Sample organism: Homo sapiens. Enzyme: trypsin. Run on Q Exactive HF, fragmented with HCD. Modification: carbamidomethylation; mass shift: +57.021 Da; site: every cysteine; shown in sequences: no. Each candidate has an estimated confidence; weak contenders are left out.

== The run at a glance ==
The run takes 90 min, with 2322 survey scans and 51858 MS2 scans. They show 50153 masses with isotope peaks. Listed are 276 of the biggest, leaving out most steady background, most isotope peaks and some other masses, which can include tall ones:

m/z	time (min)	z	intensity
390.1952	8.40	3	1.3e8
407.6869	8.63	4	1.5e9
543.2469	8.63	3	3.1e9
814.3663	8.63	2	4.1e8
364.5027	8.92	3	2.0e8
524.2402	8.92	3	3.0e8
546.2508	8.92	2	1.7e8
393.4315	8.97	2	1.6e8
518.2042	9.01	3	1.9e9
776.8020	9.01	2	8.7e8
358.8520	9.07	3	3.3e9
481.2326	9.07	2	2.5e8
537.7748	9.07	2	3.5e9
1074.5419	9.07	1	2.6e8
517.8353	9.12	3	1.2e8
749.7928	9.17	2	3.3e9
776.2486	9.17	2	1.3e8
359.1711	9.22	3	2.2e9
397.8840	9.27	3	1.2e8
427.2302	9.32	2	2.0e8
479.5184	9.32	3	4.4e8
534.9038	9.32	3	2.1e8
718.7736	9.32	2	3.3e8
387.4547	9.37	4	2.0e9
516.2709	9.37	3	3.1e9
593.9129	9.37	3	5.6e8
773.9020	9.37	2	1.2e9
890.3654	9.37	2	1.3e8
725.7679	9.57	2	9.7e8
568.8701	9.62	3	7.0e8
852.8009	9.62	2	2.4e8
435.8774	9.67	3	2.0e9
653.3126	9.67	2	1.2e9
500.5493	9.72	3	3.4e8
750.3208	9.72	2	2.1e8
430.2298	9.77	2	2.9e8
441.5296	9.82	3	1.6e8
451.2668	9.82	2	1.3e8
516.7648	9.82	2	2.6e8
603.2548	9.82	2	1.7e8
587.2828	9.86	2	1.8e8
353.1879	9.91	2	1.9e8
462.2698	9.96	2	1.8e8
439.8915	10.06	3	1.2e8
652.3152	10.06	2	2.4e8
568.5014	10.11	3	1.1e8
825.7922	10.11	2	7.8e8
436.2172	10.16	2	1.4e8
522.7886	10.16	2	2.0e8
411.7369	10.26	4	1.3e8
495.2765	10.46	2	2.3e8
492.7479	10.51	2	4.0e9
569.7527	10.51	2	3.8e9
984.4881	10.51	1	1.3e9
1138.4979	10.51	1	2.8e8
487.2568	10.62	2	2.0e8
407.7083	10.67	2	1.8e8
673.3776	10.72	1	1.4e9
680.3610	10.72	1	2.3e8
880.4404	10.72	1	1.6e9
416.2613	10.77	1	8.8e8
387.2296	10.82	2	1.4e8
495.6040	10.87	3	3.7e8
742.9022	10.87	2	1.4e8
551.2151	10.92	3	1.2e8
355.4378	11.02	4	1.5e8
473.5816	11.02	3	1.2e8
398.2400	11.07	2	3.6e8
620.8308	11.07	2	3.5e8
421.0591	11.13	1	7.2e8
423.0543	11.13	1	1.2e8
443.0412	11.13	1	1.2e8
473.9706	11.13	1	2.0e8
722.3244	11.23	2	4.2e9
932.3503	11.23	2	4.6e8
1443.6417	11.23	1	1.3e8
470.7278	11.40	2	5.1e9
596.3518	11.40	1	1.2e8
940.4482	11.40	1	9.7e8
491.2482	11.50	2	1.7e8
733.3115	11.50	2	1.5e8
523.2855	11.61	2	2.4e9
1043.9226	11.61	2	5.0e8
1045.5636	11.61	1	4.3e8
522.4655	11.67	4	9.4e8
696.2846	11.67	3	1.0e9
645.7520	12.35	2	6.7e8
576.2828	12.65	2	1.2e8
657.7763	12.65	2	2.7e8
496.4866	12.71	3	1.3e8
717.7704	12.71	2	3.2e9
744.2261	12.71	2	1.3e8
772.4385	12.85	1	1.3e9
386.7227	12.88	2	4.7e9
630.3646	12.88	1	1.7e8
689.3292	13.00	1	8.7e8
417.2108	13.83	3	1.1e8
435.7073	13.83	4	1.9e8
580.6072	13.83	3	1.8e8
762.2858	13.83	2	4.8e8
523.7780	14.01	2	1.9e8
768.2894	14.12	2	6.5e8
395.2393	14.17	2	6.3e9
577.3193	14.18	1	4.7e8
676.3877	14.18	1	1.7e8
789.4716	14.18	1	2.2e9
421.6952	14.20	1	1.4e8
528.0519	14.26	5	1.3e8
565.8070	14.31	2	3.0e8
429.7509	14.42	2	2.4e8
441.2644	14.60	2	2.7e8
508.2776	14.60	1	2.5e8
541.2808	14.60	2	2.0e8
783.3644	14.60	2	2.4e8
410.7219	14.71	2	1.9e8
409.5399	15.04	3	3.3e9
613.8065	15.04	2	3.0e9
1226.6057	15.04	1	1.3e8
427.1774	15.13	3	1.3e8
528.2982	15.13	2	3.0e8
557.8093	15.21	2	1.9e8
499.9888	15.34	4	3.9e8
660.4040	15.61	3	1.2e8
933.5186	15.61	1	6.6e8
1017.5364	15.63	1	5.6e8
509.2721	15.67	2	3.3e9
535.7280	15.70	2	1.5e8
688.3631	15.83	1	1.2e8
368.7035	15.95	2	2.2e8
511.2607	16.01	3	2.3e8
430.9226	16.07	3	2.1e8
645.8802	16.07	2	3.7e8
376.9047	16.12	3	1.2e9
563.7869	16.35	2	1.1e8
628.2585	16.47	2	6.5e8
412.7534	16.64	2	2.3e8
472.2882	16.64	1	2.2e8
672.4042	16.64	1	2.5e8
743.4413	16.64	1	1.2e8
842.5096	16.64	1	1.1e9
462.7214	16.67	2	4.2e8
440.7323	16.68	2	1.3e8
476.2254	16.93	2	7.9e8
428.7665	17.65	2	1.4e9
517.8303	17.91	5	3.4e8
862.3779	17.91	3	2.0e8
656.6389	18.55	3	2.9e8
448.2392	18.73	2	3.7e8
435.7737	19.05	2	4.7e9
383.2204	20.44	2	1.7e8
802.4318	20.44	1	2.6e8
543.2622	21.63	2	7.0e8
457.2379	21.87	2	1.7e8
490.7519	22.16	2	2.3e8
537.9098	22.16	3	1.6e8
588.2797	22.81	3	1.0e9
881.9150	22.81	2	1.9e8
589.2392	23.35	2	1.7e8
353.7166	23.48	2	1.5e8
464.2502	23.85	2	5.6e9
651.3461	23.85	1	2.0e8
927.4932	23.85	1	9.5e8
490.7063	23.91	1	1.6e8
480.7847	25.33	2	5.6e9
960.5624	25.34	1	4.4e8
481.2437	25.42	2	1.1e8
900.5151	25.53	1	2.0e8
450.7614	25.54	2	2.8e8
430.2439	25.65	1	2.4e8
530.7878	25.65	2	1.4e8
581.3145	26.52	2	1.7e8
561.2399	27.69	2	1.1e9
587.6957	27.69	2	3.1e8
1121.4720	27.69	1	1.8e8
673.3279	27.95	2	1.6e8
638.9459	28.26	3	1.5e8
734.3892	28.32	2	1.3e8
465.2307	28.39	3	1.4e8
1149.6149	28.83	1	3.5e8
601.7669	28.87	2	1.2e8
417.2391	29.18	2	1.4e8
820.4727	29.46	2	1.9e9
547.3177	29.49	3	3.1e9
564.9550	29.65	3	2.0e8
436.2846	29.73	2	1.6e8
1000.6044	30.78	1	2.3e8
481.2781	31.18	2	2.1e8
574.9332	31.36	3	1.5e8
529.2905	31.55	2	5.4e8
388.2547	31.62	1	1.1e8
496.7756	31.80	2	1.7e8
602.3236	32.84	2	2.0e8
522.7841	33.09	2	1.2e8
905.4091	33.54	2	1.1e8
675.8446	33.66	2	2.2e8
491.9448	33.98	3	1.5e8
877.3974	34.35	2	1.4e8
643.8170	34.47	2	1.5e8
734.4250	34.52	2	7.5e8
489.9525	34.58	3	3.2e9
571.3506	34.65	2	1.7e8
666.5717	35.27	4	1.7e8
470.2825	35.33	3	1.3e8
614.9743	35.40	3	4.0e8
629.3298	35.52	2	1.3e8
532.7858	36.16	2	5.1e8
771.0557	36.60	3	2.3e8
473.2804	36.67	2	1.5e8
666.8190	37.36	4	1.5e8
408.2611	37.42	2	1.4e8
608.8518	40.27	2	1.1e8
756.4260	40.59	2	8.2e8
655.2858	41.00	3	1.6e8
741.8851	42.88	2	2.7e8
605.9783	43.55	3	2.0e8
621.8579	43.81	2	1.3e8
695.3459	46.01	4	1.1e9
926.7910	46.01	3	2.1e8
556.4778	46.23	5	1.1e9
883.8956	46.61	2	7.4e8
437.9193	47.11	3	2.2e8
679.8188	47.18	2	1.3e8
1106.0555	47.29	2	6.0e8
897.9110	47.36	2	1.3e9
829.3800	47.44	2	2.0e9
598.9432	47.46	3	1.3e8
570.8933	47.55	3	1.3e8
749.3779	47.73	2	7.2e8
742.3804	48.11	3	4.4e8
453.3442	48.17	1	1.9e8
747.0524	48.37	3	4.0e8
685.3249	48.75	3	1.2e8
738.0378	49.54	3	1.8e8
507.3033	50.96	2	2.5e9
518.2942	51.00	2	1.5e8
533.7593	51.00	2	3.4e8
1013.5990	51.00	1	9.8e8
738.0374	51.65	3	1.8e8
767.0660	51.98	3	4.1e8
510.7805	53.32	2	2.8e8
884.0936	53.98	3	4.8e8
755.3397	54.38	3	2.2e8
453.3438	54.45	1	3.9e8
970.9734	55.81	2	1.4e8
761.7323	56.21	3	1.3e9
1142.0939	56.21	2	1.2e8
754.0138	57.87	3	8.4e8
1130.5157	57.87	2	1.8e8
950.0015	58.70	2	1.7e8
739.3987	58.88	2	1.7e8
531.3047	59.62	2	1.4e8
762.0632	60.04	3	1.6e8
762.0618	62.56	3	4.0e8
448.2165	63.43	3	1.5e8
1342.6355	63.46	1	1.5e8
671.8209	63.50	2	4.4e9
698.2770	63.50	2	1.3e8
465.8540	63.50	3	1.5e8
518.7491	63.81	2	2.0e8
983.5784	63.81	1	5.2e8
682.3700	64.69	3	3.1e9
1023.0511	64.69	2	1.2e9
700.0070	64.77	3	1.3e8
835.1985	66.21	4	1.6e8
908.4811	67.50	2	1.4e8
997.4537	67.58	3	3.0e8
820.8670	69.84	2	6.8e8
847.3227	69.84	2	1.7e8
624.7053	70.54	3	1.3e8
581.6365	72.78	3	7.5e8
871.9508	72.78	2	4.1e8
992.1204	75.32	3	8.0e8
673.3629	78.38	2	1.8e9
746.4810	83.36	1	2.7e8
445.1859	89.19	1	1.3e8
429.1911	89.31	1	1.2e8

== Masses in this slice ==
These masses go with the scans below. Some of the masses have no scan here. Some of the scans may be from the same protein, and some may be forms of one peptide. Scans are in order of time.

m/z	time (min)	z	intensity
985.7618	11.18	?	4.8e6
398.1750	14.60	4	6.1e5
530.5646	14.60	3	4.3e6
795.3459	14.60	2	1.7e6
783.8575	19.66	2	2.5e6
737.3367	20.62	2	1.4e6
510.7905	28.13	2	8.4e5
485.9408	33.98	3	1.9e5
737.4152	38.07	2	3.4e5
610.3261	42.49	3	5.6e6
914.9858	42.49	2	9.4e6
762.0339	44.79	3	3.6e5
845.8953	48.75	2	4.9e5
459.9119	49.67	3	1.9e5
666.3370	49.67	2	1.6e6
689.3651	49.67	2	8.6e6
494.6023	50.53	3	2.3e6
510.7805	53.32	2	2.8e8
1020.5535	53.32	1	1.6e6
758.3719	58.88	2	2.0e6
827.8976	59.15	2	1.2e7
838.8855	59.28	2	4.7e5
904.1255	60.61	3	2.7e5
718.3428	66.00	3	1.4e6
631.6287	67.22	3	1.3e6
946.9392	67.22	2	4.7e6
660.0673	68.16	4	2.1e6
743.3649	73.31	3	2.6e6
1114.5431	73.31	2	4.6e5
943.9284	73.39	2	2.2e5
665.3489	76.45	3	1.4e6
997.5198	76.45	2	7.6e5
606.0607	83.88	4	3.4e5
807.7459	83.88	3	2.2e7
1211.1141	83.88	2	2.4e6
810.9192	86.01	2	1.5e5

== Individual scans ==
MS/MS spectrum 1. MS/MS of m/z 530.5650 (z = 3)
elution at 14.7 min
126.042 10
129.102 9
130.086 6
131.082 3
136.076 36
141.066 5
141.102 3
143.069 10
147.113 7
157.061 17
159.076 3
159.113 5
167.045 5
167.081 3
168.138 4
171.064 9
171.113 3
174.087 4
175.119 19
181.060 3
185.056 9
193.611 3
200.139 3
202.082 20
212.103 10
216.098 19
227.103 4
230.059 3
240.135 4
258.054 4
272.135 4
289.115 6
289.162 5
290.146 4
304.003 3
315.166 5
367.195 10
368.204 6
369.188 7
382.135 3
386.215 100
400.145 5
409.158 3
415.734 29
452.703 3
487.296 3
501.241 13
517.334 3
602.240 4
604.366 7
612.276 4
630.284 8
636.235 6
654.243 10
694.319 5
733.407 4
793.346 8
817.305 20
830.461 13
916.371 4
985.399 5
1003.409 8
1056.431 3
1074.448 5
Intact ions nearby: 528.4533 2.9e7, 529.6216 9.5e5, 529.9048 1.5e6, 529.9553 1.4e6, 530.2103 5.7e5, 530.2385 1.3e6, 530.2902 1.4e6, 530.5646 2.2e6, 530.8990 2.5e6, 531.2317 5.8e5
Assignment: SNSQVASVYEDPNR, carrying an aluminium ion in place of three protons (+23.958 Da) at an undetermined site
P(correct): 90%
From: Inactive protein-arginine deiminase type-6 (PADI6, Q6TGC4)
Annotated peaks:
- y1, 175.12
- y2, 289.16
- y3, 386.22
- y3^2+, 193.61
- y4, 501.24
- y5, 654.24
- y6, 817.31
- y6^2+, 409.16
- y7, 916.37
- y8, 1003.41
- y9, 1074.45
- b2, 202.08
- b3, 289.12
- y2-17, 272.14
- y3-18, 368.20
- y3-17, 369.19
- y5-18, 636.24
- y8-18, 985.40
- y9-18, 1056.43
- b2-17, 185.06
- b4-17, 400.15
- a2, 174.09
- int AS-28, 131.08
- int AS-18, 141.07
- int AS, 159.08
- int VA, 171.11
- int PN, 212.10
- int SQ, 216.10
- int SQV, 315.17
- Y immonium, 136.08

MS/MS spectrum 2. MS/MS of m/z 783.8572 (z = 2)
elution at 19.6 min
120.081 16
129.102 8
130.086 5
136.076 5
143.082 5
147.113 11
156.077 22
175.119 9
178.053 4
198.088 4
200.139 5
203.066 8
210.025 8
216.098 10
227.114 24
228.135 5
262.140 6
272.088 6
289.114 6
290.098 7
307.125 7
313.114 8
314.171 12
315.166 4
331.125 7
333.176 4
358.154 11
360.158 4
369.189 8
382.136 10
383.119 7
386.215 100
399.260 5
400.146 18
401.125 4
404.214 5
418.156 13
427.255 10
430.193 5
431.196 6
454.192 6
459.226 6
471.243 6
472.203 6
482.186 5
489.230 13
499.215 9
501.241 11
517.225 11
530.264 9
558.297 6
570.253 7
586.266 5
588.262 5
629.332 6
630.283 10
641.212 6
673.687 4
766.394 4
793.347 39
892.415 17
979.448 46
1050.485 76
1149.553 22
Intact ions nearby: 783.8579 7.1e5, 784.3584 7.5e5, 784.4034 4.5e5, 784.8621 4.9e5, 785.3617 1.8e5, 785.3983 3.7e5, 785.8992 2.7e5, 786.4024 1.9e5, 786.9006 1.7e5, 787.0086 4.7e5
Compared with scan 1, the neutral mass is about 22.97 Da lighter. Shared peaks include that scan's y1, y3 and y4.
Assignment: SN[Deamidated]SQVASVYEDPNR
P(correct): 99%
From: Inactive protein-arginine deiminase type-6 (PADI6, Q6TGC4)
Annotated peaks:
- y1, 175.12
- y3, 386.22
- y4, 501.24
- y5, 630.28
- y6, 793.35
- y7, 892.42
- y8, 979.45
- y9, 1050.49
- y10, 1149.55
- b2, 203.07
- b3, 290.10
- b4, 418.16
- b5, 517.23
- b6, 588.26
- y3-17, 369.19
- b3-18, 272.09
- b4-18, 400.15
- b5-18, 499.22
- b6-18, 570.25
- a5, 489.23
- int SQ-18, 198.09
- int QV-28, 200.14
- int SQ, 216.10
- int QV, 228.14
- int N[Deamidated]SQ-18, 313.11
- int SQV, 315.17
- int N[Deamidated]SQ, 331.13
- int N[Deamidated]SQV, 430.19
- Y immonium, 136.08

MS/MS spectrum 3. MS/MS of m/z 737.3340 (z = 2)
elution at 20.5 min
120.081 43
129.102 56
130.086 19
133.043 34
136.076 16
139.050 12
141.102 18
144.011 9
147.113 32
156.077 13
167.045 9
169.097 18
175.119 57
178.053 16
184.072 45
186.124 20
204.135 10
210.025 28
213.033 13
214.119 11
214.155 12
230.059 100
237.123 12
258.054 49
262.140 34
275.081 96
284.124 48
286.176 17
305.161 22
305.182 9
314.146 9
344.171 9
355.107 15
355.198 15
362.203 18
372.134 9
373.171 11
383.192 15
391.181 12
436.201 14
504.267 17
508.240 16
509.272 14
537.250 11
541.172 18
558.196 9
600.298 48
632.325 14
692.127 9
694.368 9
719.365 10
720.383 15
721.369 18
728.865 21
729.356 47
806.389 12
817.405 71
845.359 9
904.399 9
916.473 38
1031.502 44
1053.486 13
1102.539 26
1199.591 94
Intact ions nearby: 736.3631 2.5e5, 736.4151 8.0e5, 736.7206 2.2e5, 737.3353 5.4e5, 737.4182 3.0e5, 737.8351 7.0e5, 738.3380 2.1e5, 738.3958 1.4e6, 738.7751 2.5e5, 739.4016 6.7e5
Assignment: CNPADVGQQLEDK
P(correct): 99%
From: Inactive protein-arginine deiminase type-6 (PADI6, Q6TGC4)
Annotated peaks:
- y1, 147.11
- y2, 262.14
- y3, 391.18
- y4, 504.27
- y5, 632.33
- y7, 817.41
- y8, 916.47
- y9, 1031.50
- y10, 1102.54
- y11, 1199.59
- y11^2+, 600.30
- b2, 275.08
- b3, 372.13
- b5, 558.20
- y1-18, 129.10
- y1-17, 130.09
- y3-18, 373.17
- b2-17, 258.05
- b3-17, 355.11
- b5-17, 541.17
- a1, 133.04
- int PA-28, 141.10
- int PA, 169.10
- int PAD, 284.12
- int GQQ, 314.15
- int PADV, 383.19

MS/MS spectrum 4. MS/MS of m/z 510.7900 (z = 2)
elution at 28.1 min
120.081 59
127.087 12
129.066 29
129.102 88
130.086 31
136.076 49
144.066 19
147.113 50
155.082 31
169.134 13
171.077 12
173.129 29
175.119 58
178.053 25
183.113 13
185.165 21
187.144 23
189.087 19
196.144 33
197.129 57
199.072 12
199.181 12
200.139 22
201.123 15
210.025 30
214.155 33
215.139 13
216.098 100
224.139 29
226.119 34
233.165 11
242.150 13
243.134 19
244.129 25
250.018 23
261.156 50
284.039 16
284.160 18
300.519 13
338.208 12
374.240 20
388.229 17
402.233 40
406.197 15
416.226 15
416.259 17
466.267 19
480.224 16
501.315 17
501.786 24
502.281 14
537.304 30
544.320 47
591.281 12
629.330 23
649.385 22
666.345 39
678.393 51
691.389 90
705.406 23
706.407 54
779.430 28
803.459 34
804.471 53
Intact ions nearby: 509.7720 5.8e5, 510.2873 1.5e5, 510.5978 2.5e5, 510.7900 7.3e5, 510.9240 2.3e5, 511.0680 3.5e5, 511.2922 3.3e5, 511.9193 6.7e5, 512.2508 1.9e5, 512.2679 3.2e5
Assignment: QLIEYLNK
P(correct): 99%
From: Serine/threonine-protein kinase 31 (STK31, Q9BXU1)
Annotated peaks:
- y1, 147.11
- y2, 261.16
- y3, 374.24
- y4, 537.30
- y5, 666.35
- y6, 779.43
- b2, 242.15
- y1-18, 129.10
- y1-17, 130.09
- y2-17, 244.13
- b2-18, 224.14
- b3-17, 338.21
- b4-18, 466.27
- b5-18, 629.33
- a2, 214.16
- prec-18^2+, 501.79
- prec-17^2+, 502.28
- int IEY, 406.20
- Y immonium, 136.08

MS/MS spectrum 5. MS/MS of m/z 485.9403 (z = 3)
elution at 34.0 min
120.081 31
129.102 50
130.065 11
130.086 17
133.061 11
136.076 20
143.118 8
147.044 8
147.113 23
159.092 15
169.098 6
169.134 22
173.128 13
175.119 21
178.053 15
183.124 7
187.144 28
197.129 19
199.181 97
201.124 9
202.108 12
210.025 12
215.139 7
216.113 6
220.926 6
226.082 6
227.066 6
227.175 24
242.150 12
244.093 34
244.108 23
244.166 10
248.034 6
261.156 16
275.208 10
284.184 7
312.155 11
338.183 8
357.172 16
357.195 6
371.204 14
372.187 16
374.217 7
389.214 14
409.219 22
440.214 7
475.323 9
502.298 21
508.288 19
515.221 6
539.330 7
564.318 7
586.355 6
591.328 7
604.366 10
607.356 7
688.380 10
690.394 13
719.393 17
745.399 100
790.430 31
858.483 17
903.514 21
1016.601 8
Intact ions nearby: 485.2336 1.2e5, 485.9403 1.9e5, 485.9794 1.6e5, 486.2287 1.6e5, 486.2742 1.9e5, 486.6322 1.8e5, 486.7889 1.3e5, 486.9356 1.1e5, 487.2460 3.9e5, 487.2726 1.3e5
Assignment: TID[Dehydrated]QLLADESLKK
P(correct): 55%
Close rivals: T[Dehydrated]IDQLLADESLKK (confidence 30%)
Localization is not certain.
From: Inactive protein-arginine deiminase type-6 (PADI6, Q6TGC4)
Annotated peaks for the first candidate:
- y1, 147.11
- y2, 275.21
- y4, 475.32
- y5, 604.37
- y6, 719.39
- y7, 790.43
- y8, 903.51
- y9, 1016.60
- b2, 215.14
- b3, 312.16
- b4, 440.21
- y1-18, 129.10
- y1-17, 130.09
- y5-18, 586.36
- y10-17^2+, 564.32
- b2-18, 197.13
- a2, 187.14

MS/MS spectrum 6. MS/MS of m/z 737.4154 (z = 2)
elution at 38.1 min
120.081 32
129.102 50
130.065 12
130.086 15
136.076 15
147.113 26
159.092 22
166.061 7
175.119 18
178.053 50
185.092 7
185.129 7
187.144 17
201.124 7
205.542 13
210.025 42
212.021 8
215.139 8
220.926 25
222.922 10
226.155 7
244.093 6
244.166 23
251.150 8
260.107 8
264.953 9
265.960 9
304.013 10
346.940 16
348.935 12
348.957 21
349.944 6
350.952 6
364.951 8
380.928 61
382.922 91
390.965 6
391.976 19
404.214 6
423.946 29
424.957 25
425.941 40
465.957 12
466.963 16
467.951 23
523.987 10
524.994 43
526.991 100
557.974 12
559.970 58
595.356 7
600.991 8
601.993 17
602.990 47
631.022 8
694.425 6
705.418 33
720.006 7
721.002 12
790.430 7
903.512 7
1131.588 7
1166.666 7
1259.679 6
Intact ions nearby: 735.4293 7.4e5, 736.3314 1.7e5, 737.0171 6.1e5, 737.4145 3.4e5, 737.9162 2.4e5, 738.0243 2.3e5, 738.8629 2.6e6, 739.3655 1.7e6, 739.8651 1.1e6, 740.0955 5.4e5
Assignment: not identified

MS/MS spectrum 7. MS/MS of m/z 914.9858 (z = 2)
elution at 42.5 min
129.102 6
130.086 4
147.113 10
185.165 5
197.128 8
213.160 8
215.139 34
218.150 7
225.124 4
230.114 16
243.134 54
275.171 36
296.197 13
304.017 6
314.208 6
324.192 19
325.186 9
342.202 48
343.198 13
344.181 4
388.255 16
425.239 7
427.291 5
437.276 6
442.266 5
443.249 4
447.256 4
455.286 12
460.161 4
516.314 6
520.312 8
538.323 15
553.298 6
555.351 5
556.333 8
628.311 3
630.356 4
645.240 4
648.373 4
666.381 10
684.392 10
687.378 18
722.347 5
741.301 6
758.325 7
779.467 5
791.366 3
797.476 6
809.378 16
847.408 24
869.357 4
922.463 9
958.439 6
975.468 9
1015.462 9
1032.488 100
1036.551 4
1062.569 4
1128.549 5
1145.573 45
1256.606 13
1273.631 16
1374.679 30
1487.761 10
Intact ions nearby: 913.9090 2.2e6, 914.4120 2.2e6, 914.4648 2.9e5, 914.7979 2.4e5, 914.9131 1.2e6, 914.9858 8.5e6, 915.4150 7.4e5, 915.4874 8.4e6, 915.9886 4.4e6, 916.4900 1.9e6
Assignment: EIVLTQIGQCGNQIGAK
P(correct): 99%
From: Tubulin beta-8 chain (TUBB8, Q3ZCM7)
Annotated peaks:
- y1, 147.11
- y2, 218.15
- y3, 275.17
- y4, 388.26
- y5, 516.31
- y6, 630.36
- y7, 687.38
- y8, 847.41
- y9, 975.47
- y10, 1032.49
- y11, 1145.57
- y12, 1273.63
- y13, 1374.68
- y14, 1487.76
- b2, 243.13
- b3, 342.20
- b4, 455.29
- b5, 556.33
- b6, 684.39
- b7, 797.48
- y1-18, 129.10
- y1-17, 130.09
- y9-17, 958.44
- y10-17, 1015.46
- y11-17, 1128.55
- y12-17, 1256.61
- b2-18, 225.12
- b3-18, 324.19
- b4-18, 437.28
- b5-18, 538.32
- b6-18, 666.38
- b7-18, 779.47
- a2, 215.14
- a3, 314.21
- a4, 427.29
- int IV-28, 185.17
- int IV, 213.16
- int TQ, 230.11
- int LTQ-18, 325.19
- int LTQ, 343.20
- int VLTQ, 442.27
- int QCGN, 460.16

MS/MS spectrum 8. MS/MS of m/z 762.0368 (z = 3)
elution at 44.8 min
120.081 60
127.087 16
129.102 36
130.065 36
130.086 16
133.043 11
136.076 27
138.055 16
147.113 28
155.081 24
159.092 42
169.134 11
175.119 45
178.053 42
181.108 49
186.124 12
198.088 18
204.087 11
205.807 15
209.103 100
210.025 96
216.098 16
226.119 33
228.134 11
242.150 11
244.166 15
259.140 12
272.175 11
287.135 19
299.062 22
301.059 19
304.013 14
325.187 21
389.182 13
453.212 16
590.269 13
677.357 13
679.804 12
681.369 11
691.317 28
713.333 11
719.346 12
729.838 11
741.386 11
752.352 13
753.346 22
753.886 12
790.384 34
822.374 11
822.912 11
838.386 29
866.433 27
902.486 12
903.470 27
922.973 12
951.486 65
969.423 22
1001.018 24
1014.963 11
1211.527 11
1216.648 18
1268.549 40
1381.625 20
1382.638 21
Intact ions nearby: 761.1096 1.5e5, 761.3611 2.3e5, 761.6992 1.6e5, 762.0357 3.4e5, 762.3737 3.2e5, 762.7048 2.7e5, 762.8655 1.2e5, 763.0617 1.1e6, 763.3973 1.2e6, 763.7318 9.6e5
Assignment: HAPQVADAILGNQMFTHYDR
P(correct): 99%
From: Clathrin heavy chain 1 (CLTC, Q00610)
Annotated peaks:
- y1, 175.12
- y3, 453.21
- y4, 590.27
- y5, 691.32
- y6, 838.39
- y7, 969.42
- y9, 1211.53
- y10, 1268.55
- y11, 1381.63
- b2, 209.10
- b7, 719.35
- b8, 790.38
- b9, 903.47
- a2, 181.11
- int PQV, 325.19
- F immonium, 120.08
- Y immonium, 136.08
- y11 M+1, 1382.64

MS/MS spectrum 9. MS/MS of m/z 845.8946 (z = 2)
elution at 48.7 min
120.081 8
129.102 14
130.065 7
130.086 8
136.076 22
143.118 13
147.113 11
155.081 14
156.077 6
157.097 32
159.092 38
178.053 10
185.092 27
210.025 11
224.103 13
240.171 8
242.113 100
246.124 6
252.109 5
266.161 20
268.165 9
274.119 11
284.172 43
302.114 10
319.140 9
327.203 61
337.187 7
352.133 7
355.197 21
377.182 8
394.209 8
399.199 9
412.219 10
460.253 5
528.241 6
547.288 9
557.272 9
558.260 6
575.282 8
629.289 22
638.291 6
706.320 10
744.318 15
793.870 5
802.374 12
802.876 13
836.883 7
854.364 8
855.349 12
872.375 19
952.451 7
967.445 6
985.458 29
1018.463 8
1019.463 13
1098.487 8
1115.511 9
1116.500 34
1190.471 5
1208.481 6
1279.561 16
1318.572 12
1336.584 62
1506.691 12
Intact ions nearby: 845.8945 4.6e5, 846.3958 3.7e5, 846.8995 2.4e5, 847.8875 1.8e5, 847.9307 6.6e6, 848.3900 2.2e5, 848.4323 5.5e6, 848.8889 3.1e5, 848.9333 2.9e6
Assignment: SPGIGYMIQDTEDHK
P(correct): 99%
From: Inactive protein-arginine deiminase type-6 (PADI6, Q6TGC4)
Annotated peaks:
- y1, 147.11
- y2, 284.17
- y3, 399.20
- y4, 528.24
- y5, 629.29
- y6, 744.32
- y7, 872.38
- y8, 985.46
- y9, 1116.50
- y10, 1279.56
- y11, 1336.58
- y13, 1506.69
- y14^2+, 802.37
- b2, 185.09
- b3, 242.11
- b4, 355.20
- b5, 412.22
- b6, 575.28
- b7, 706.32
- y1-18, 129.10
- y1-17, 130.09
- y2-18, 266.16
- y7-18, 854.36
- y7-17, 855.35
- y8-18, 967.45
- y9-18, 1098.49
- y11-18, 1318.57
- b3-18, 224.10
- b4-18, 337.19
- b5-18, 394.21
- b6-18, 557.27
- a2, 157.10
- a4, 327.20
- a6, 547.29
- prec-18^2+, 836.88
- int PG, 155.08
- int PGI, 268.17
- int GYM, 352.13
- Y immonium, 136.08
- y14^2+ M+1, 802.88

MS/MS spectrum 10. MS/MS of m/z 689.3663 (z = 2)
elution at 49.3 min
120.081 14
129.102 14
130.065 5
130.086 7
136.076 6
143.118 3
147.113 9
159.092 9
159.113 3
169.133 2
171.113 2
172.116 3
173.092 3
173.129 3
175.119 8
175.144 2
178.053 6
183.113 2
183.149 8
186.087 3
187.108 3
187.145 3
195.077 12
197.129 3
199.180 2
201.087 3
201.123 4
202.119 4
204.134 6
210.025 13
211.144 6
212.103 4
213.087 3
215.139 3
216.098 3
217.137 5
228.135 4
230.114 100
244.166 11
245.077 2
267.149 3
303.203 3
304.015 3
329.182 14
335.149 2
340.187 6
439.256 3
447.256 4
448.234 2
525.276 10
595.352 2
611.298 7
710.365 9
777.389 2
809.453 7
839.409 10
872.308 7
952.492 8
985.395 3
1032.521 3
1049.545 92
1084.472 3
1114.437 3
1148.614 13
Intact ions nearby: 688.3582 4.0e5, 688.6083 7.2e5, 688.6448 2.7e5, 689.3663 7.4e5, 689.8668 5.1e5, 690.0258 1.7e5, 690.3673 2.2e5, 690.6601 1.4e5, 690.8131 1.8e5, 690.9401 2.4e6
Assignment: TQVPLEVYLCR
P(correct): 99%
From: Inactive protein-arginine deiminase type-6 (PADI6, Q6TGC4)
Annotated peaks:
- y1, 175.12
- y2, 335.15
- y3, 448.23
- y4, 611.30
- y5, 710.37
- y6, 839.41
- y7, 952.49
- y8, 1049.55
- y8^2+, 525.28
- y9, 1148.61
- b2, 230.11
- b3, 329.18
- y8-17, 1032.52
- b2-18, 212.10
- b2-17, 213.09
- a2, 202.12
- int VP-28, 169.13
- int PL-28, 183.15
- int VP, 197.13
- int PL, 211.14
- int QV, 228.14
- int PLE, 340.19
- int VPLE, 439.26
- Y immonium, 136.08

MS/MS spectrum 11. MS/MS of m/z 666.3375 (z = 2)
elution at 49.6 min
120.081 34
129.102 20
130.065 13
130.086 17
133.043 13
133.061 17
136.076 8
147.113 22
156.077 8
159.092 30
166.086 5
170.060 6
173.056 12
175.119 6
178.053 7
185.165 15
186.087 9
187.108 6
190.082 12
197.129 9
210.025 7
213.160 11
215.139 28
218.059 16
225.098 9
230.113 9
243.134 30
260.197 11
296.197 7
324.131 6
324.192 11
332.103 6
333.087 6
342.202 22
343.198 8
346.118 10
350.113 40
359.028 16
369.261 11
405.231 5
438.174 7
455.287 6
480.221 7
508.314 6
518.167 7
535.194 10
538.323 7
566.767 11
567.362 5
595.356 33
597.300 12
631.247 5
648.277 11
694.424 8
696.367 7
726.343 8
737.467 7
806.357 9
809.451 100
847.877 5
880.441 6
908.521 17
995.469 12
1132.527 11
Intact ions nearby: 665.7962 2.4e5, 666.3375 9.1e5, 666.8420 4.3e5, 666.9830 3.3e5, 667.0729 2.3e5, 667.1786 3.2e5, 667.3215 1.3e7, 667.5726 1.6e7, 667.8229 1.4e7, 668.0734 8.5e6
Relative to scan 7, this peptide measures about 497.30 Da lighter. Recurring here: that scan's b2, b3 and b4. Shifted by that mass: that scan's y6 to 133.06 (y1 here), y7 to 190.08 (y2 here), y8 to 350.11 (y3 here), y10 to 535.19 (y5 here), y11 to 648.28 (y6 here).
Assignment: EIVLTQIGQCGN
P(correct): 99%
From: Tubulin beta-8 chain (TUBB8, Q3ZCM7)
Annotated peaks:
- y1, 133.06
- y2, 190.08
- y3, 350.11
- y5, 535.19
- y6, 648.28
- b2, 243.13
- b3, 342.20
- b4, 455.29
- y2-17, 173.06
- y3-18, 332.10
- y3-17, 333.09
- y5-17, 518.17
- y6-17, 631.25
- b3-18, 324.19
- b5-18, 538.32
- a2, 215.14
- int LTQ, 343.20
- int GQC, 346.12
- C(cam) immonium, 133.04

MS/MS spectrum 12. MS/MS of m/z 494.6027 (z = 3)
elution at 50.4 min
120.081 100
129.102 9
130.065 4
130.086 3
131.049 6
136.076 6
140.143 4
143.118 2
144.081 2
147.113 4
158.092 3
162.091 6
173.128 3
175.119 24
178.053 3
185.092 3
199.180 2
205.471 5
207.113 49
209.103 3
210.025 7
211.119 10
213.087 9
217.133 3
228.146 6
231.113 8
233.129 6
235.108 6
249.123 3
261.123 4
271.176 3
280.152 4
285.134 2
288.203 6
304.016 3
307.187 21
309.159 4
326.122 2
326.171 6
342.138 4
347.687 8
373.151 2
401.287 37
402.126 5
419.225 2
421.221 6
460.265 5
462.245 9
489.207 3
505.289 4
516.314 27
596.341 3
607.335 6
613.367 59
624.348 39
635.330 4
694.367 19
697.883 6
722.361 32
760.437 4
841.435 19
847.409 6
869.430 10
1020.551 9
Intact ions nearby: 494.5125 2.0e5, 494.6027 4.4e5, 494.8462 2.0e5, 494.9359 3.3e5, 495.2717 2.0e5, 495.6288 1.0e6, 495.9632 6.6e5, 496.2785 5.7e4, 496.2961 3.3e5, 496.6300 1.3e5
Assignment: SFARPYFPDLLR
P(correct): 99%
From: Inactive protein-arginine deiminase type-6 (PADI6, Q6TGC4)
Annotated peaks:
- y1, 175.12
- y2, 288.20
- y3, 401.29
- y4, 516.31
- y5, 613.37
- y5^2+, 307.19
- y6, 760.44
- y8, 1020.55
- y10^2+, 624.35
- y11^2+, 697.88
- b2, 235.11
- b4, 462.25
- b5^2+, 280.15
- b6, 722.36
- b7, 869.43
- y1-17, 158.09
- y2-17, 271.18
- y5-17, 596.34
- a2, 207.11
- a6, 694.37
- a7, 841.44
- int PD-28, 185.09
- int PD, 213.09
- int AR, 228.15
- int PY-28, 233.13
- int PY, 261.12
- int PDL, 326.17
- F immonium, 120.08
- Y immonium, 136.08

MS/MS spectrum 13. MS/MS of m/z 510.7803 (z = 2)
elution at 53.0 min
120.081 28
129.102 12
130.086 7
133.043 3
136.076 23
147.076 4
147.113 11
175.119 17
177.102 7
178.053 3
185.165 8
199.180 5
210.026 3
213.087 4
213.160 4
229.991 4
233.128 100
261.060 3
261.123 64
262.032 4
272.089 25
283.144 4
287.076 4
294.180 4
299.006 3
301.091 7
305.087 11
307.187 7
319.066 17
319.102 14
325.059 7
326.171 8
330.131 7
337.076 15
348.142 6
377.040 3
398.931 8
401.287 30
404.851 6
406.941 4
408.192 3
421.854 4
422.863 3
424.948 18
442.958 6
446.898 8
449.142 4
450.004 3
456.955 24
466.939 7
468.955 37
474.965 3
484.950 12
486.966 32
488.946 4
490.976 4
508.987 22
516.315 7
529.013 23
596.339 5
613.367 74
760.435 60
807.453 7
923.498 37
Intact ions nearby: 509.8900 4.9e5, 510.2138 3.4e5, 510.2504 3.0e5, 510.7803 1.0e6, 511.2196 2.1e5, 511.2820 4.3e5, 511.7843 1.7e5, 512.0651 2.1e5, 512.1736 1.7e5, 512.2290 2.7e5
Compared with scan 12, this peptide measures about 461.24 Da lighter. Recurring here: scan 12's y1, y3, y4, y5, y5^2+ and y6. Moved by the same mass: that scan's b6 to 261.12 (b2 here), b7 to 408.19 (b3 here).
Assignment: PYFPDLLR
P(correct): 99%
From: Inactive protein-arginine deiminase type-6 (PADI6, Q6TGC4)
Annotated peaks:
- y1, 175.12
- y3, 401.29
- y4, 516.32
- y5, 613.37
- y5^2+, 307.19
- y6, 760.44
- y7, 923.50
- b2, 261.12
- b3, 408.19
- y5-17, 596.34
- a2, 233.13
- int PD, 213.09
- int PDL, 326.17
- F immonium, 120.08
- Y immonium, 136.08

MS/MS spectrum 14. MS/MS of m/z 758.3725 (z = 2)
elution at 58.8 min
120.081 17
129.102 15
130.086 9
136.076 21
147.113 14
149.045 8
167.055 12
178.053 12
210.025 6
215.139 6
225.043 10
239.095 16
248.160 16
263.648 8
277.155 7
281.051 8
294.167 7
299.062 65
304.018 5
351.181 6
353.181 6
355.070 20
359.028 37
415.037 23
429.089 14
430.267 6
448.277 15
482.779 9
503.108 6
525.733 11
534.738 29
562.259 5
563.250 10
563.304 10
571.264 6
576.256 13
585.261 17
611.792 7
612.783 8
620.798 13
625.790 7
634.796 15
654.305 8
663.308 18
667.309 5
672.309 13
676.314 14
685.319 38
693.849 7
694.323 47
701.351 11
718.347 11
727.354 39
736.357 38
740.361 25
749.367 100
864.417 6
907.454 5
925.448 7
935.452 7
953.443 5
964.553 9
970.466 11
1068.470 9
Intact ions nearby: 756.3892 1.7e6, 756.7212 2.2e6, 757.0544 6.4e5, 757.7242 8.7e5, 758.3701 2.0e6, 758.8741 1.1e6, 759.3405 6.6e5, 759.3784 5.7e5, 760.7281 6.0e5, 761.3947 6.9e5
Assignment: no peptide assigned

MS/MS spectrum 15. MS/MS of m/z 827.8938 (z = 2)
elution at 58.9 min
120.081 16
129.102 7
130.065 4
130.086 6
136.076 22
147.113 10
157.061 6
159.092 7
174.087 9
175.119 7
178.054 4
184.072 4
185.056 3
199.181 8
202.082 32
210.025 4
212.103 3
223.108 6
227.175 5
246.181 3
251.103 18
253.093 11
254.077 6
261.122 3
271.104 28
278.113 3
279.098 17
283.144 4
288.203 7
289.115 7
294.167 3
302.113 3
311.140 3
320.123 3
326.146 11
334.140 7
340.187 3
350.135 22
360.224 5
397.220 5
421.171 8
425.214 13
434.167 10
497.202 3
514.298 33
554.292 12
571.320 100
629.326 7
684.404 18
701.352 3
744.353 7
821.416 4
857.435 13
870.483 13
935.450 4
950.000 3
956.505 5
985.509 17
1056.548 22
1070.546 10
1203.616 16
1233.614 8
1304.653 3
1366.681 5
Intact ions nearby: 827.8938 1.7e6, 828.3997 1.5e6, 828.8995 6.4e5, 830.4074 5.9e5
Assignment: NSSYFADWLPNNVK
P(correct): 90%
From: Tubulin beta-8 chain (TUBB8, Q3ZCM7)
Annotated peaks:
- y1, 147.11
- y2, 246.18
- y3, 360.22
- y5, 571.32
- y6, 684.40
- y7, 870.48
- y8, 985.51
- y9, 1056.55
- y10, 1203.62
- y11, 1366.68
- b2, 202.08
- b3, 289.12
- y1-18, 129.10
- y1-17, 130.09
- y5-17, 554.29
- b2-18, 184.07
- b2-17, 185.06
- b3-18, 271.10
- b4-18, 434.17
- a2, 174.09
- a3, 261.12
- int PN, 212.10
- int SY-28, 223.11
- int SY, 251.10
- int YF-28, 283.14
- int DW, 302.11
- int YF, 311.14
- int PNN, 326.15
- int FAD, 334.14
- int PNNV, 425.21
- int YFAD, 497.20
- F immonium, 120.08
- Y immonium, 136.08
- W immonium, 159.09

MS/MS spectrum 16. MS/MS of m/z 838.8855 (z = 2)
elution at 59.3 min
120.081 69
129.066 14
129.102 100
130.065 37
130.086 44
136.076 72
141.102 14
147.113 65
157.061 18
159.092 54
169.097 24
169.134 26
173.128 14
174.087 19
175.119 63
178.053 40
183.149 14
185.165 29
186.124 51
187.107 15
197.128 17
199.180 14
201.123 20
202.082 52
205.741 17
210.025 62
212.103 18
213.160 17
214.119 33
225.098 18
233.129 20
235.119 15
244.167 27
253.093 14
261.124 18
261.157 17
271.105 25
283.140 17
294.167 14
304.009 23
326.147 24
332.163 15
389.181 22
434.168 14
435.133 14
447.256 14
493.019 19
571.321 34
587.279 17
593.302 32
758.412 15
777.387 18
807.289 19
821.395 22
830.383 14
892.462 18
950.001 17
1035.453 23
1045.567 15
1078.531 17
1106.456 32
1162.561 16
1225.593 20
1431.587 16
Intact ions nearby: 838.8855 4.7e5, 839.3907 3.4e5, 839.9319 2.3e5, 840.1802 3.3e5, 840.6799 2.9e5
Relative to scan 15, the neutral mass is about 21.98 Da heavier. Recurring here: scan 15's b2, y1 and y5. Moved by the same mass: that scan's y9 to 1078.53, y10 to 1225.59.
Assignment: NSSYFADWLPNNVK plus a sodium ion in place of a proton (+21.982 Da), site not determined
P(correct): 90%
From: Tubulin beta-8 chain (TUBB8, Q3ZCM7)
Annotated peaks:
- y1, 147.11
- y5, 571.32
- y9, 1078.53
- y10, 1225.59
- b2, 202.08
- b7, 807.29
- b9, 1106.46
- b12, 1431.59
- y1-18, 129.10
- y1-17, 130.09
- b3-18, 271.11
- b4-18, 434.17
- a2, 174.09
- prec-17^2+, 830.38
- int PNN, 326.15
- F immonium, 120.08
- Y immonium, 136.08
- W immonium, 159.09

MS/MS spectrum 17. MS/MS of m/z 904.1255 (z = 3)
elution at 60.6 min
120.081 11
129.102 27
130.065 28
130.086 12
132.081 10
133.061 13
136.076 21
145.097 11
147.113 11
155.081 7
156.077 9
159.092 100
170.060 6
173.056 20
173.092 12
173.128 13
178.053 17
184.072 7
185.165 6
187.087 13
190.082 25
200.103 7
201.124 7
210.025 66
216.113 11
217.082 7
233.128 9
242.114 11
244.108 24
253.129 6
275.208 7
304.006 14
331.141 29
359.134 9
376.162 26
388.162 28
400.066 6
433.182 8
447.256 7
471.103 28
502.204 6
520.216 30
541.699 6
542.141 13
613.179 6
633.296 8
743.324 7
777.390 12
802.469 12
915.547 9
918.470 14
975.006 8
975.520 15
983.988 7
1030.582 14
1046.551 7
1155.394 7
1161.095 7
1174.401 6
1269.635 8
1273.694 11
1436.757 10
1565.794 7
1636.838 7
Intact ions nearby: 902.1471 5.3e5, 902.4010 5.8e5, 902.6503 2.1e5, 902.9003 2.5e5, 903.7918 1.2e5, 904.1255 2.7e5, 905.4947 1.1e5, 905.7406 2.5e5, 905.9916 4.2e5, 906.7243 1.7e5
Assignment: ATSEDGTVIAQAEYGSVDIGEEVLKK as its M+1 isotope
P(correct): 99%
From: Serine/threonine-protein kinase 31 (STK31, Q9BXU1)
Annotated peaks:
- y1, 147.11
- y2, 275.21
- y7, 802.47
- y8, 915.55
- y9, 1030.58
- y12, 1273.69
- y13, 1436.76
- y14, 1565.79
- y15, 1636.84
- y17^2+, 918.47
- y18^2+, 975.01
- y22^2+, 1161.10
- b2, 173.09
- y1-18, 129.10
- y1-17, 130.09
- b2-18, 155.08
- b3-18, 242.11
- b8-18, 743.32
- a2, 145.10
- Y immonium, 136.08

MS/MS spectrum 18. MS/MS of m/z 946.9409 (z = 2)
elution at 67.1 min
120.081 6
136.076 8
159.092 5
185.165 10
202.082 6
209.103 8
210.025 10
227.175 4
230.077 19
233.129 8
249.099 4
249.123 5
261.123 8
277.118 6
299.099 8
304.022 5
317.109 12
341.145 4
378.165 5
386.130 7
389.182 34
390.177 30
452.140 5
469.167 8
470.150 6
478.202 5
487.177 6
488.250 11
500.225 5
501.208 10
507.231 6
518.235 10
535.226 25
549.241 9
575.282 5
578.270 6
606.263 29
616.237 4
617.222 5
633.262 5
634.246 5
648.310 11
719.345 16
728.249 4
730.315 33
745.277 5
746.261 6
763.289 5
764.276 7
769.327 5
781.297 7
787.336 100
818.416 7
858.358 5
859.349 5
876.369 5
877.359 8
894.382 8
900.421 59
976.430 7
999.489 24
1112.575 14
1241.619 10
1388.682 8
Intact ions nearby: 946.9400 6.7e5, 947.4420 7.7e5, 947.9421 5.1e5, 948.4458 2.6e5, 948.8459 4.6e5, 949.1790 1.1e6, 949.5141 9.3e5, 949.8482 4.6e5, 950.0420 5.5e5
Assignment: DNSSTFELVLGPDQHAY
P(correct): 99%
From: Inactive protein-arginine deiminase type-6 (PADI6, Q6TGC4)
Annotated peaks:
- y3, 390.18
- y4, 518.24
- y5, 633.26
- y6, 730.32
- y7, 787.34
- y8, 900.42
- y9, 999.49
- y10, 1112.58
- y11, 1241.62
- y12, 1388.68
- b2, 230.08
- b3, 317.11
- b7, 781.30
- b8, 894.38
- y4-18, 500.23
- y4-17, 501.21
- y5-17, 616.24
- y7-18, 769.33
- b3-18, 299.10
- b4-18, 386.13
- b5-18, 487.18
- b6-18, 634.25
- b7-18, 763.29
- b7-17, 764.28
- b8-18, 876.37
- b8-17, 877.36
- b9-17, 976.43
- a2, 202.08
- int HA, 209.10
- int TF, 249.12
- int FE, 277.12
- int PDQ, 341.15
- int TFE, 378.17
- int PDQH, 478.20
- int PDQHA, 549.24
- F immonium, 120.08
- Y immonium, 136.08

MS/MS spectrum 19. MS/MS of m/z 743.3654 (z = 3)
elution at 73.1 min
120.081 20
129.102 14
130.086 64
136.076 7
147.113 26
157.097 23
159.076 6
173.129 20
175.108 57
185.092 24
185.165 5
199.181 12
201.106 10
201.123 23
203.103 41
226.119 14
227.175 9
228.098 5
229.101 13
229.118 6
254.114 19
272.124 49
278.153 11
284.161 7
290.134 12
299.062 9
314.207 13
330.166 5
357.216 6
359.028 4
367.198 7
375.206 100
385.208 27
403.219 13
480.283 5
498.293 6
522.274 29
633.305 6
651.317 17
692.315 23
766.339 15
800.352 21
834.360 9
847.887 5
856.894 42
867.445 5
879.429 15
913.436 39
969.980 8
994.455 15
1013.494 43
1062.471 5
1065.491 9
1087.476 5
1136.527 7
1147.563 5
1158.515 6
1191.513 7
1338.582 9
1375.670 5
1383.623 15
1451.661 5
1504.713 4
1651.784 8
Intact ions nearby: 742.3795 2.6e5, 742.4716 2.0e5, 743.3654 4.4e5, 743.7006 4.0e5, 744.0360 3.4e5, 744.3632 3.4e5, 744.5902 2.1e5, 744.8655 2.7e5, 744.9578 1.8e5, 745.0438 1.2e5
Assignment: TTSLILDTPQAADLDEFPMK with a sodium ion in place of a proton (+21.982 Da) (unlocalised)
P(correct): 90%
From: Inactive protein-arginine deiminase type-6 (PADI6, Q6TGC4)
Annotated peaks:
- y1, 147.11
- y2, 278.15
- y3, 375.21
- y4, 522.27
- y5, 651.32
- y6, 766.34
- y7, 879.43
- y8, 994.46
- y9, 1065.49
- y10, 1136.53
- y14^2+, 800.35
- y15^2+, 856.89
- y16^2+, 913.44
- y17^2+, 969.98
- y18^2+, 1013.49
- b2, 203.10
- b3, 290.13
- b4, 403.22
- b8, 867.45
- y1-18, 129.10
- y1-17, 130.09
- y5-18, 633.31
- y15-18^2+, 847.89
- b2-18, 185.09
- b3-18, 272.12
- b4-18, 385.21
- b5-18, 498.29
- a2, 175.11
- int SL-28, 173.13
- int LI-28, 199.18
- int PM-28, 201.11
- int SL, 201.12
- int PQ, 226.12
- int LI, 227.18
- int PM, 229.10
- int DL, 229.12
- int SLI, 314.21
- F immonium, 120.08

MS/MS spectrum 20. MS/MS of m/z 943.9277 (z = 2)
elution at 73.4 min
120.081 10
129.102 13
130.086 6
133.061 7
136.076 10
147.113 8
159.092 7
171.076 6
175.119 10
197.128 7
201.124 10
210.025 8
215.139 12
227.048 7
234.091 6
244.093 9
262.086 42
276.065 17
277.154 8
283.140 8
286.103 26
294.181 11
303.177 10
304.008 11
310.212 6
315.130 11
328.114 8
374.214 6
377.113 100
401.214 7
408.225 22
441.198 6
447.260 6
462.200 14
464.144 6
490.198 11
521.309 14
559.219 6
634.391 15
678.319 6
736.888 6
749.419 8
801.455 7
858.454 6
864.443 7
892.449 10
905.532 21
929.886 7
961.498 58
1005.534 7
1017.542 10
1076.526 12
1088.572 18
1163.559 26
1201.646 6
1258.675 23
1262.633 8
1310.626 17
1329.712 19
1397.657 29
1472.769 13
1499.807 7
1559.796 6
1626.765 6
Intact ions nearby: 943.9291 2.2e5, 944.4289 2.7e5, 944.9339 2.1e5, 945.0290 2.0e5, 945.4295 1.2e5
Assignment: TCDISFSDPDDLLNFK
P(correct): 99%
From: NEDD8-conjugating enzyme Ubc12 (UBE2M, P61081)
Annotated peaks:
- y1, 147.11
- y2, 294.18
- y3, 408.23
- y4, 521.31
- y5, 634.39
- y6, 749.42
- y7, 864.44
- y8, 961.50
- y9, 1076.53
- y10, 1163.56
- y11, 1310.63
- y12, 1397.66
- b2, 262.09
- b3, 377.11
- b4, 490.20
- y1-18, 129.10
- y1-17, 130.09
- y2-17, 277.15
- b5-18, 559.22
- a2, 234.09
- a4, 462.20
- int IS, 201.12
- int CD, 276.07
- int DPD, 328.11
- int PDDL, 441.20
- F immonium, 120.08
Probable second peptide in the scan: ITISPLQELTLYNPER [z=2] - y1 175.12, b2 215.14, y3 401.21, y5 678.32, y7 892.45, y8 1005.53, y10 1262.63, y12 1472.77

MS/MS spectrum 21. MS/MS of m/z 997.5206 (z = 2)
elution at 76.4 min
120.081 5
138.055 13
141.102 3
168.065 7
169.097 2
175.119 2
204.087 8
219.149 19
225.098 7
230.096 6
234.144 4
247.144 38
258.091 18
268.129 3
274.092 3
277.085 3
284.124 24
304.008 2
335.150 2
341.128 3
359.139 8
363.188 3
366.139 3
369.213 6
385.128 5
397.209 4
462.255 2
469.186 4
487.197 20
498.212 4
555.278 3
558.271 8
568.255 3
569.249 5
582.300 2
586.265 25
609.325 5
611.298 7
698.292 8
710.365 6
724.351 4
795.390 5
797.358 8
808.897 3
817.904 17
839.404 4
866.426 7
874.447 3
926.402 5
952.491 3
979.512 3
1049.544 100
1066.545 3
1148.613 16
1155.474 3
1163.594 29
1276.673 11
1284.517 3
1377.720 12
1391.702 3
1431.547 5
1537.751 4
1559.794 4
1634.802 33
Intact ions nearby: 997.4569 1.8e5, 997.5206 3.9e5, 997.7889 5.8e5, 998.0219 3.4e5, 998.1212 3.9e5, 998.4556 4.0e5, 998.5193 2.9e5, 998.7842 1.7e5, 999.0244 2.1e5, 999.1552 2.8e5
Relative to scan 10, this peptide measures about 616.31 Da heavier. Shared peaks include scan 10's y1, y2, y4, y5, y6, y7, y8 and y9.
Assignment: VFIPCTQVPLEVYLCR
P(correct): 99%
From: Inactive protein-arginine deiminase type-6 (PADI6, Q6TGC4)
Annotated peaks:
- y1, 175.12
- y2, 335.15
- y4, 611.30
- y5, 710.37
- y6, 839.40
- y7, 952.49
- y8, 1049.54
- y9, 1148.61
- y10, 1276.67
- y11, 1377.72
- y12, 1537.75
- y13, 1634.80
- y13^2+, 817.90
- y14^2+, 874.45
- b2, 247.14
- y13-18^2+, 808.90
- a2, 219.15
- int PC-28, 230.10
- int PC, 258.09
- int PCT-18, 341.13
- int PCT, 359.14
- int PCTQ, 487.20
- int PCTQV, 586.27
- F immonium, 120.08

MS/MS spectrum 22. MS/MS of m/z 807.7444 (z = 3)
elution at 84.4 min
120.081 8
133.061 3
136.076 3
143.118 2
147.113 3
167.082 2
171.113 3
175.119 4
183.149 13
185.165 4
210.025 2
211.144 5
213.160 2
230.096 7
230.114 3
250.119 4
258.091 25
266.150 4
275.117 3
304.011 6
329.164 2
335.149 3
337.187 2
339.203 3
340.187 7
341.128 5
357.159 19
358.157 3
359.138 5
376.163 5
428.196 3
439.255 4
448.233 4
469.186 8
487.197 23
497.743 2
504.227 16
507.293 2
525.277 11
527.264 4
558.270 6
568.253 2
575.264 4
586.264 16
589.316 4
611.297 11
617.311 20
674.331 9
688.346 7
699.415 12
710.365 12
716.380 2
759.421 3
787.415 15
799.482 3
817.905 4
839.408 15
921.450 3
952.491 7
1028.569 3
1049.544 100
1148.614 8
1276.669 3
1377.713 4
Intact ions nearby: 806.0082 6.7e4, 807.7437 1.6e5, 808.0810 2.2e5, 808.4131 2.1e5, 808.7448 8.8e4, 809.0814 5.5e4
Relative to scan 21, this peptide measures about 427.18 Da heavier. Shared peaks include that scan's y5, y6, y7, y8, y9, y10, y11 and y13^2+. Shifted by that mass: that scan's b2 to 674.33 (b6 here).
Assignment: VAPCVFIPCTQVPLEVYLCR
P(correct): 99%
From: Inactive protein-arginine deiminase type-6 (PADI6, Q6TGC4)
Annotated peaks:
- y1, 175.12
- y2, 335.15
- y3, 448.23
- y4, 611.30
- y5, 710.37
- y6, 839.41
- y7, 952.49
- y8, 1049.54
- y8^2+, 525.28
- y9, 1148.61
- y10, 1276.67
- y11, 1377.71
- y13^2+, 817.91
- b2, 171.11
- b4, 428.20
- b5, 527.26
- b6, 674.33
- b7, 787.42
- a2, 143.12
- a7, 759.42
- int IP-28, 183.15
- int IP, 211.14
- int PC-28, 230.10
- int TQ, 230.11
- int PC, 258.09
- int PLE, 340.19
- int PCT-18, 341.13
- int PCV, 357.16
- int PCT, 359.14
- int VPLE, 439.26
- int PCTQ, 487.20
- int PCVF, 504.23
- int PCTQV, 586.26
- int PCVFI, 617.31
- F immonium, 120.08
- Y immonium, 136.08

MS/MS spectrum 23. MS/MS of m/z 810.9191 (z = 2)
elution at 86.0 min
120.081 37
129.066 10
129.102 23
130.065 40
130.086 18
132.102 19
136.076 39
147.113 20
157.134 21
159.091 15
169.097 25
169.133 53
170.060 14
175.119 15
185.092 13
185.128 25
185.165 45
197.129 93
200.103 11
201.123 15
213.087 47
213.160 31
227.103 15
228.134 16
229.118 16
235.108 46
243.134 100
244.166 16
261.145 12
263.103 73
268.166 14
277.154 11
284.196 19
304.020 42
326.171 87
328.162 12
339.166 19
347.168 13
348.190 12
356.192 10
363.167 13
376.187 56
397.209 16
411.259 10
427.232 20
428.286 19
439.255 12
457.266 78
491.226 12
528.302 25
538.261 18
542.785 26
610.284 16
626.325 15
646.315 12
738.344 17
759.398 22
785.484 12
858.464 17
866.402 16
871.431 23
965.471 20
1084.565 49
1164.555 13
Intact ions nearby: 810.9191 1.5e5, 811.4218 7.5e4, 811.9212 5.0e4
Assignment: DFLYAQQVQAPVEL
P(correct): 99%
From: Inactive protein-arginine deiminase type-6 (PADI6, Q6TGC4)
Annotated peaks:
- y1, 132.10
- y2, 261.15
- y4, 457.27
- y5, 528.30
- b2, 263.10
- b3, 376.19
- b5, 610.28
- b6, 738.34
- b7, 866.40
- b8, 965.47
- y2-18, 243.13
- y4-18, 439.26
- a2, 235.11
- a3, 348.19
- int APV, 268.17
- int PVE, 326.17
- int AQQ, 328.16
- int QQV, 356.19
- int YAQ, 363.17
- int APVE, 397.21
- int AQQV, 427.23
- int YAQQ, 491.23
- F immonium, 120.08
- Y immonium, 136.08

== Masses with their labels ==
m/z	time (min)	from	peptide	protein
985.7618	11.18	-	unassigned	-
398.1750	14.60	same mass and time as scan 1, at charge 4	SNSQVASVYEDPNR + an aluminium ion in place of three protons (+23.958 Da) (site open)	PADI6
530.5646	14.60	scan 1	SNSQVASVYEDPNR plus an aluminium ion in place of three protons (+23.958 Da), site not determined	PADI6
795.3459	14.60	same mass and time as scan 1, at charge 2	SNSQVASVYEDPNR + an aluminium ion in place of three protons (+23.958 Da) (site open)	PADI6
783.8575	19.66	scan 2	SN[Deamidated]SQVASVYEDPNR	PADI6
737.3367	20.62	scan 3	CNPADVGQQLEDK	PADI6
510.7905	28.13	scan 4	QLIEYLNK	STK31
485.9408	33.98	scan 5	TID[Dehydrated]QLLADESLKK (site uncertain)	PADI6
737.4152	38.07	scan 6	unassigned	-
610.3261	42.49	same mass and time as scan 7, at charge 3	EIVLTQIGQCGNQIGAK	TUBB8
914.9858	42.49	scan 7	EIVLTQIGQCGNQIGAK	TUBB8
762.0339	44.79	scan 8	HAPQVADAILGNQMFTHYDR	CLTC
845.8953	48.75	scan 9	SPGIGYMIQDTEDHK	PADI6
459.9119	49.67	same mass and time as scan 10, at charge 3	TQVPLEVYLCR	PADI6
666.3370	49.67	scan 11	EIVLTQIGQCGN	TUBB8
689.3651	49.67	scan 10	TQVPLEVYLCR	PADI6
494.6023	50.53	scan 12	SFARPYFPDLLR	PADI6
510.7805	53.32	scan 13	PYFPDLLR	PADI6
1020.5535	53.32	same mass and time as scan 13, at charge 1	PYFPDLLR	PADI6
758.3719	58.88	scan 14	unassigned	-
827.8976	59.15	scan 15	NSSYFADWLPNNVK	TUBB8
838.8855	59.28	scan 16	NSSYFADWLPNNVK plus a sodium ion in place of a proton (+21.982 Da), site not determined	TUBB8
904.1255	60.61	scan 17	ATSEDGTVIAQAEYGSVDIGEEVLKK as its M+1 isotope	STK31
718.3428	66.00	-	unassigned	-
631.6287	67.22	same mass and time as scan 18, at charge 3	DNSSTFELVLGPDQHAY	PADI6
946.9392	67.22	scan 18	DNSSTFELVLGPDQHAY	PADI6
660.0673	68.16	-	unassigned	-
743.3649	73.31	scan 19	TTSLILDTPQAADLDEFPMK and a sodium ion in place of a proton (+21.982 Da), position not fixed by the fragments	PADI6
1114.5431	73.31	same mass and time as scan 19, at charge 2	TTSLILDTPQAADLDEFPMK and a sodium ion in place of a proton (+21.982 Da), position not fixed by the fragments	PADI6
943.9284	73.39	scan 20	TCDISFSDPDDLLNFK	UBE2M
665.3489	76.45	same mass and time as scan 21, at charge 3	VFIPCTQVPLEVYLCR	PADI6
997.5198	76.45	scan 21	VFIPCTQVPLEVYLCR	PADI6
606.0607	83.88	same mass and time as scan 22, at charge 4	VAPCVFIPCTQVPLEVYLCR	PADI6
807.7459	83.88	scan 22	VAPCVFIPCTQVPLEVYLCR	PADI6
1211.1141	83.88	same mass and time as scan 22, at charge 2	VAPCVFIPCTQVPLEVYLCR	PADI6
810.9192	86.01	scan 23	DFLYAQQVQAPVEL	PADI6

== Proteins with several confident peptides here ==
- Scans 1, 2, 3, 5, 9, 10, 12, 13, 18, 19, 21, 22 and 23: 12 peptides of Inactive protein-arginine deiminase type-6 (PADI6, Q6TGC4). These scans cover residues 163-175, 228-244, 302-321, 339-352, 372-391, 395-409, 458-471, 545-557 and 608-619 of its 694 residues.
- Scans 4 and 17: 2 peptides of Serine/threonine-protein kinase 31 (STK31, Q9BXU1). These scans cover residues 181-206 and 615-622 of its 1019 residues.
- Scans 7, 11, 15 and 16: 3 peptides of Tubulin beta-8 chain (TUBB8, Q3ZCM7). These scans cover residues 3-19 and 337-350 of its 444 residues.